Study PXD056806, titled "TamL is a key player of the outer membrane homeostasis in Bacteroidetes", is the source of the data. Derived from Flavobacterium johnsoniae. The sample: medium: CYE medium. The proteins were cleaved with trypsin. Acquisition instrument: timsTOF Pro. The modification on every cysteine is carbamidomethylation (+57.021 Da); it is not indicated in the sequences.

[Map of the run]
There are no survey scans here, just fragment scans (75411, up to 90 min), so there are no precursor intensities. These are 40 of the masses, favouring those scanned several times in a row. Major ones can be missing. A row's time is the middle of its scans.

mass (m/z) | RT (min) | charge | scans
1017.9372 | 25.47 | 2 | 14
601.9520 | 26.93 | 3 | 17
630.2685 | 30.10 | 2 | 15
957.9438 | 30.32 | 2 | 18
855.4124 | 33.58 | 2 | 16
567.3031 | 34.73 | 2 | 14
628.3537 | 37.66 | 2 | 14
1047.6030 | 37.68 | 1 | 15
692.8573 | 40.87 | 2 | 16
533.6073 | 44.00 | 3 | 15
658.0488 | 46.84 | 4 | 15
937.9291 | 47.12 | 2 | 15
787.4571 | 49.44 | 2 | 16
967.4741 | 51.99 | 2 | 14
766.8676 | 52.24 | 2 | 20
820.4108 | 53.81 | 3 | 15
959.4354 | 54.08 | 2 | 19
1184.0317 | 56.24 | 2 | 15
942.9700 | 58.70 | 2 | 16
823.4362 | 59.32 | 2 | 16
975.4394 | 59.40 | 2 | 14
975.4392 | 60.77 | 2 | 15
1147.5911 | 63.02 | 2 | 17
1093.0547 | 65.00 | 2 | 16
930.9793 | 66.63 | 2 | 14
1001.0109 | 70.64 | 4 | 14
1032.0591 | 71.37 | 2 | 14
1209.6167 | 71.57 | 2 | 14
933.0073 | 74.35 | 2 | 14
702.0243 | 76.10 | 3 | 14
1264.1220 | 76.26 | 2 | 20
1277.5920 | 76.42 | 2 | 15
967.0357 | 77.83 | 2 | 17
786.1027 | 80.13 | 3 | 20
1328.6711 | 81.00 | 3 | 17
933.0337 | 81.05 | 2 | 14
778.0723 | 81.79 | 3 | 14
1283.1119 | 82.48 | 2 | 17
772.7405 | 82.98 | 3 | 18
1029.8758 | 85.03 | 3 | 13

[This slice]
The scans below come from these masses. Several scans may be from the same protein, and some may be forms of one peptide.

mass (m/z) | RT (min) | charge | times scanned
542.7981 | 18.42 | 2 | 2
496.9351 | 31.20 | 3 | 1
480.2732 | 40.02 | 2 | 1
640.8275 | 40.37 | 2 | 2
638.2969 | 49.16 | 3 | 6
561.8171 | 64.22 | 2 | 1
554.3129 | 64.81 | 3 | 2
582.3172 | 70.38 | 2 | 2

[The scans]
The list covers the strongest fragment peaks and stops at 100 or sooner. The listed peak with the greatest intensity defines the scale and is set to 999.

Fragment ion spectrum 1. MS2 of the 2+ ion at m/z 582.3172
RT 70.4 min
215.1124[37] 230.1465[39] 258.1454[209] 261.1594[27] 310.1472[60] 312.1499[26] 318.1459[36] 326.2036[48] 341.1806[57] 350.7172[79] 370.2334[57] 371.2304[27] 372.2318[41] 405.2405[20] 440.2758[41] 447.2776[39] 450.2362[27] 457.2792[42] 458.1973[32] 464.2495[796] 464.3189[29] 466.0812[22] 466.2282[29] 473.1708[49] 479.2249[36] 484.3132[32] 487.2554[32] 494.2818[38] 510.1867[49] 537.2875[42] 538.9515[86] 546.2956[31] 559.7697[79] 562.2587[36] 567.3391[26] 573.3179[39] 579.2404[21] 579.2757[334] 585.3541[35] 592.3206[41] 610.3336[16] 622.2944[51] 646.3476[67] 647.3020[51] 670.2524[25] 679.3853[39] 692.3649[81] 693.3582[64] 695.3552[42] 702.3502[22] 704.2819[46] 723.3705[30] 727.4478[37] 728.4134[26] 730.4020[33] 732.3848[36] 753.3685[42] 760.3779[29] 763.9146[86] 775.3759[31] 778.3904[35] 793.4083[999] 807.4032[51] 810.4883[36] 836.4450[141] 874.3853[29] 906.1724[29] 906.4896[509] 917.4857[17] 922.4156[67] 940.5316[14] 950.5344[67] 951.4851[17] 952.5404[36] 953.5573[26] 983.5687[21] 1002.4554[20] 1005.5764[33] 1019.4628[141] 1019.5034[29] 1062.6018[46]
Suggested sequence: TGVITIDPGYK (99%)
Assigned peaks: 793.4083 [y7]; 464.2495 [y4]; 906.4896 [y8]; 579.2757 [y5]; 258.1454 [b3]; 836.4450 [b9-H2O]; 692.3649 [y6]; 1062.6018 [y10]; 230.1465 [a3]; 573.3179 [prec-H2O++]; 494.2818 [y9-H2O++]; 318.1459 [int(PGY)]; 562.2587 [y5-NH3]; 585.3541 [b6]; 1005.5764 [y9]; 371.2304 [b4]; 567.3391 [b6-H2O]

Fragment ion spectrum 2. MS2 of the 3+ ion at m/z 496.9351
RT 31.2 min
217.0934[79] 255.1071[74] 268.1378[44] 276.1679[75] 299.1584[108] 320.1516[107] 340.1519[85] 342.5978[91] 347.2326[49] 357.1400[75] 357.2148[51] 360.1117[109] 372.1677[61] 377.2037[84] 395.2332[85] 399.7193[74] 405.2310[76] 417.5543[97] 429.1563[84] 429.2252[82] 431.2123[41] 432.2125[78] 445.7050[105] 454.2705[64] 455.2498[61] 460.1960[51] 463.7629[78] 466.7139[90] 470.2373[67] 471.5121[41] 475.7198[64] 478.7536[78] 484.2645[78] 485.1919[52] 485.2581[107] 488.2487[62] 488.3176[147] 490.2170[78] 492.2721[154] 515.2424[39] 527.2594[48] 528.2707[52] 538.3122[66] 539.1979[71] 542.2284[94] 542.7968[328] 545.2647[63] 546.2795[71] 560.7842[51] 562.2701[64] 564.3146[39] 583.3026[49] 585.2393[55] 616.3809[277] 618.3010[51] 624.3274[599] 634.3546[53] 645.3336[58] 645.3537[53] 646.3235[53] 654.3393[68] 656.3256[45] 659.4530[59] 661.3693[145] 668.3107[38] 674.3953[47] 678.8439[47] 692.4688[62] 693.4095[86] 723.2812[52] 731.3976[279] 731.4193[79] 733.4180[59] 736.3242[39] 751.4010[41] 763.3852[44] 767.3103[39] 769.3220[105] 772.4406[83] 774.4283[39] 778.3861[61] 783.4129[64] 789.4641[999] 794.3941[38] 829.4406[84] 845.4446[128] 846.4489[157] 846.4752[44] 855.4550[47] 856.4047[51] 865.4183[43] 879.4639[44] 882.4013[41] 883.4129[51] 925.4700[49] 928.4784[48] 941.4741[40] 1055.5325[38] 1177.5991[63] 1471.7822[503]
Suggested sequence: QIYTGHPLREFK (90%)
Assigned peaks: 789.4641 [y6]; 624.3274 [y10++]; 542.7968 [y9++]; 492.2721 [y8++]; 395.2332 [y6++]; 463.7629 [y7++]; 276.1679 [y2-H2O]; 545.2647 [b5-H2O]; 1177.5991 [b10-H2O]; 488.2487 [b4-H2O]; 455.2498 [y7-NH3++]; 674.3953 [y5-H2O]

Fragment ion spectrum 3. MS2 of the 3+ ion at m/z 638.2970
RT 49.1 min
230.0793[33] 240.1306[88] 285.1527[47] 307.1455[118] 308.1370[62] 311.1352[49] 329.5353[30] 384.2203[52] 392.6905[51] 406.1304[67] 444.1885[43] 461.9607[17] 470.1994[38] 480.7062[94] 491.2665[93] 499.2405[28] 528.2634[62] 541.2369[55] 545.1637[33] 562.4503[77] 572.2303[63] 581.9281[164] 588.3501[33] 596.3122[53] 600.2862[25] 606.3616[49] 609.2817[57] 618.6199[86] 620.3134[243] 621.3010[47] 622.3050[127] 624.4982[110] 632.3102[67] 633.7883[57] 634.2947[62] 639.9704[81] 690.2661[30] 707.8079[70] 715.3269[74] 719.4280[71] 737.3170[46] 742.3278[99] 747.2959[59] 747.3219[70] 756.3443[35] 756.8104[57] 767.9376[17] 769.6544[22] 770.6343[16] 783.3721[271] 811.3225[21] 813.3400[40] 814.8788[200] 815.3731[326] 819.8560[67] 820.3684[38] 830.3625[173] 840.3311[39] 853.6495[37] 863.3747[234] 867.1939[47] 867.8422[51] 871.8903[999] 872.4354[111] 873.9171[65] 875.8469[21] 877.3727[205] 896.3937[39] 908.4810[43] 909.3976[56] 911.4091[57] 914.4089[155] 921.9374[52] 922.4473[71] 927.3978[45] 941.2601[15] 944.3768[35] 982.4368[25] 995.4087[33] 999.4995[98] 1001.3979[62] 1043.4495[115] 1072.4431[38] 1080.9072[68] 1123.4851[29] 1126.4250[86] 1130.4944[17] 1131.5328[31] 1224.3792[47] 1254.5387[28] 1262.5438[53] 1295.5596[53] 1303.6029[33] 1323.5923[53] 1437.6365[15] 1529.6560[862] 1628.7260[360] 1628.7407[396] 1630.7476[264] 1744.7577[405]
Suggested sequence: AVNVDNEKEMYEAICK (99%)
Assigned peaks: 871.8903 [y14++]; 1529.6560 [y12]; 1628.7260 [y13]; 815.3731 [y13++ isotope]; 783.3721 [y6]; 620.3134 [y5]; 863.3747 [y14-NH3++]; 814.8788 [y13++]; 914.4089 [y7]; 307.1455 [y2]; 1043.4495 [y8]; 742.3278 [b7]; 491.2665 [y4]; 707.8079 [y11++]; 747.3219 [b13++]; 756.8104 [y12-NH3++]; 384.2203 [b4]; 285.1527 [b3]; 896.3937 [y7-H2O]; 982.4368 [b9-NH3]; 1130.4944 [b10]

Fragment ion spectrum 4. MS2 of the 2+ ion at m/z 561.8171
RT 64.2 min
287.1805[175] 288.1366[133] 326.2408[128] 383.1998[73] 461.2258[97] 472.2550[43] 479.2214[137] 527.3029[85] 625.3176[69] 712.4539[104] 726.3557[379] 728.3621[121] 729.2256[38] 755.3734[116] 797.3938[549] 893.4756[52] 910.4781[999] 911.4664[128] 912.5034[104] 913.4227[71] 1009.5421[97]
Suggested sequence: LVIATWTYR (99%)
Assigned peaks: 910.4781 [y7]; 797.3938 [y6]; 726.3557 [y5]; 288.1366 [int(TW)]; 326.2408 [b3]; 1009.5421 [y8]; 625.3176 [y4]; 472.2550 [int(IATW)]

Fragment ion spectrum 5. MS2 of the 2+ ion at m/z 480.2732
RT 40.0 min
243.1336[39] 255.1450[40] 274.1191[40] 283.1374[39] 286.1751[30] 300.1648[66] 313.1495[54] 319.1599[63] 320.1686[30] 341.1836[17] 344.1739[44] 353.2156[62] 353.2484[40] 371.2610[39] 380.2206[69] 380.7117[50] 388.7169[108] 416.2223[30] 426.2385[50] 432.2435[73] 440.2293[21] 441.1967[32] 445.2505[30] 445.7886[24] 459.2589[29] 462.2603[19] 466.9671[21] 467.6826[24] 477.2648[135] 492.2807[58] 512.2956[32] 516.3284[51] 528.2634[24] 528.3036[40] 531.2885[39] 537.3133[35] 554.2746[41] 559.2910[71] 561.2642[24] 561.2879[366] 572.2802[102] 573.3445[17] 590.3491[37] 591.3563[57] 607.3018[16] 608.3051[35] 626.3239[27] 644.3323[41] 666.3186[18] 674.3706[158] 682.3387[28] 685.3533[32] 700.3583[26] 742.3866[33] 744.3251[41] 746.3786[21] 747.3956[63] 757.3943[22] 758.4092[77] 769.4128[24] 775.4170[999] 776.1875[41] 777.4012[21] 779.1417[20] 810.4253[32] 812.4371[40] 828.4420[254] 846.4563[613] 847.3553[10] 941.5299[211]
Suggested sequence: IATLEIDGK (99%)
Assigned peaks: 775.4170 [y7]; 846.4563 [y8]; 561.2879 [y5]; 828.4420 [y8-H2O]; 674.3706 [y6]; 432.2435 [y4]; 319.1599 [y3]; 528.3036 [b5]; 243.1336 [int(LE)]; 286.1751 [b3]

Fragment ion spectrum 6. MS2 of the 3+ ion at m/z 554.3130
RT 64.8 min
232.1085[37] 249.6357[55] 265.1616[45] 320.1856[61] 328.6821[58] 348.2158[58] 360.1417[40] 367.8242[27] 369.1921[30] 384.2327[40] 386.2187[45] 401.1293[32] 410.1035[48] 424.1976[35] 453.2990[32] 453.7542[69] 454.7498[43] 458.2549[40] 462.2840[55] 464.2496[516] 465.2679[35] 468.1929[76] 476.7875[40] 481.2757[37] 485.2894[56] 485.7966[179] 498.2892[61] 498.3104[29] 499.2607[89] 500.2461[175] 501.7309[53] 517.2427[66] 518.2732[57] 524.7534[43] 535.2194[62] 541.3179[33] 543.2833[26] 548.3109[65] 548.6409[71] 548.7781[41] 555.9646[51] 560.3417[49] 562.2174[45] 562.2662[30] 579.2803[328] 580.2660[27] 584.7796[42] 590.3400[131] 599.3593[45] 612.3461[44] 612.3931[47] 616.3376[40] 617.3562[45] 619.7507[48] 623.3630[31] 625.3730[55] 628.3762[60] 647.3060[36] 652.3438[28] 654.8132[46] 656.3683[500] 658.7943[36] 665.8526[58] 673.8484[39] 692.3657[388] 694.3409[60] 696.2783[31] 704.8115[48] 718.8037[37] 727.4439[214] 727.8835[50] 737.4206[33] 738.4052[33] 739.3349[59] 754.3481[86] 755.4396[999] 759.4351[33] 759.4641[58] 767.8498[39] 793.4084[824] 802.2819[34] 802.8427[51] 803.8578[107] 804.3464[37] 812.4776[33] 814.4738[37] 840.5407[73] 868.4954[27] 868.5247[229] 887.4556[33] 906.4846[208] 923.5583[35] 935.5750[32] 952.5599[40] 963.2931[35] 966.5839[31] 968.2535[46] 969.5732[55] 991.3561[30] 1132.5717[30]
Relative to scan 1, this peptide measures about 497.30 Da heavier. Shared peaks include scan 1's y4, y5, y6, y7 and y8. Moved by the same mass: scan 1's b3 to 755.4396 (b7 here), b4 to 868.5247 (b8 here).
Suggested sequence: LRDLTGVITIDPGYK (99%)
Assigned peaks: 755.4396 [b7]; 793.4084 [y7]; 464.2496 [y4]; 656.3683 [b6]; 692.3657 [y6]; 579.2803 [y5]; 868.5247 [b8]; 727.4439 [a7]; 906.4846 [y8]; 590.3400 [b11-H2O++]; 548.6409 [prec-NH3+++]; 453.7542 [y8++]; 548.3109 [prec-H2O+++]; 628.3762 [a6]; 485.2894 [b9++]; 969.5732 [b9]; 599.3593 [b5]; 952.5599 [b9-NH3]; 481.2757 [b4-NH3]; 737.4206 [b7-H2O]; 738.4052 [b7-NH3]; 498.3104 [b4]

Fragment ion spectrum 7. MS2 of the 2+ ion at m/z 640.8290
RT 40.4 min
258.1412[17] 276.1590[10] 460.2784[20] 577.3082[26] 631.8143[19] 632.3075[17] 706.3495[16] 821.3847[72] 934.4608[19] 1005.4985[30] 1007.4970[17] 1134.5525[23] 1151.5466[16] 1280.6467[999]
Suggested sequence: RGYSIEDLAEK (99%)
Assigned peaks: 1280.6467 [prec]; 821.3847 [b7]; 1005.4985 [b9]; 577.3082 [b5]; 1134.5525 [b10]; 460.2784 [y4]; 934.4608 [b8]; 631.8143 [prec-H2O++]; 258.1412 [y2-H2O]; 632.3075 [prec-NH3++]; 706.3495 [b6]; 276.1590 [y2]

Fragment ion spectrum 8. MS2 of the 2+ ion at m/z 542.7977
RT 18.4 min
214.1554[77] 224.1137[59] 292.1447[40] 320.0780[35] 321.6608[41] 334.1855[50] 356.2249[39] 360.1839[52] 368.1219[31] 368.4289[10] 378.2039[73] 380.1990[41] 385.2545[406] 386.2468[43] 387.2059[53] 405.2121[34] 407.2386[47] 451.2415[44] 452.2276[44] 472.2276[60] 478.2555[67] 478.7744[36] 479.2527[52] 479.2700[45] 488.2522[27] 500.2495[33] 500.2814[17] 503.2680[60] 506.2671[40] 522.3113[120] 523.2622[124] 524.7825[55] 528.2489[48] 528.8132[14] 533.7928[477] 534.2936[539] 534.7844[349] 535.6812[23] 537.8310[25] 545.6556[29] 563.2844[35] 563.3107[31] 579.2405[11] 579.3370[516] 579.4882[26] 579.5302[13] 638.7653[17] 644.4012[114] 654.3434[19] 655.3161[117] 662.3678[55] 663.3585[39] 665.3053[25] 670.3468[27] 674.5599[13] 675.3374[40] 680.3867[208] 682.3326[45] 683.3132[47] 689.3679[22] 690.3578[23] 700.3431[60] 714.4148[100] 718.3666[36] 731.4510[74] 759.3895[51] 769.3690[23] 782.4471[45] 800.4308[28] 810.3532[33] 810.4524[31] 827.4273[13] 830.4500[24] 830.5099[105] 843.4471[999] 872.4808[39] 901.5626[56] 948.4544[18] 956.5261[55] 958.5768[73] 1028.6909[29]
Suggested sequence: QIYTGHPLR (99%)
Assigned peaks: 843.4471 [y7]; 534.2936 [prec-NH3++]; 579.3370 [y5]; 533.7928 [prec-H2O++]; 385.2545 [y3]; 680.3867 [y6]; 522.3113 [y4]; 214.1554 [a2]; 378.2039 [int(IYT)]; 700.3431 [b6]; 662.3678 [y6-H2O]; 956.5261 [y8]; 387.2059 [b3-H2O]; 683.3132 [b6-NH3]; 682.3326 [b6-H2O]; 506.2671 [b4]; 663.3585 [y6-NH3]; 478.7744 [y8++]; 563.2844 [b5]; 405.2121 [b3]; 488.2522 [b4-H2O]

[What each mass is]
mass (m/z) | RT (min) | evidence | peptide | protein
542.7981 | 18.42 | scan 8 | QIYTGHPLR | Citrate synthase (A0A1M5L6G4)
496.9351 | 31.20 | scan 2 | QIYTGHPLREFK | Citrate synthase (A0A1M5L6G4)
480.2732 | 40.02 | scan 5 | IATLEIDGK | Citrate synthase (A0A1M5L6G4)
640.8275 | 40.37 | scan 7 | RGYSIEDLAEK | Citrate synthase (A0A1M5L6G4)
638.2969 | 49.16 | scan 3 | AVNVDNEKEMYEAICK | Citrate synthase (A0A1M5L6G4)
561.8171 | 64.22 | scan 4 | LVIATWTYR | Citrate synthase (A0A1M5L6G4)
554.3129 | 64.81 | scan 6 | LRDLTGVITIDPGYK | Citrate synthase (A0A1M5L6G4)
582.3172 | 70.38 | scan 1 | TGVITIDPGYK | Citrate synthase (A0A1M5L6G4)

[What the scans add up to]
- Scans 1, 2, 3, 4, 5, 6, 7 and 8: 8 peptides of Citrate synthase (SAMN05444388_103357, A0A1M5L6G4). These scans cover residues 4-12, 33-47, 69-79, 148-163, 169-177 and 411-422 of its 425 residues.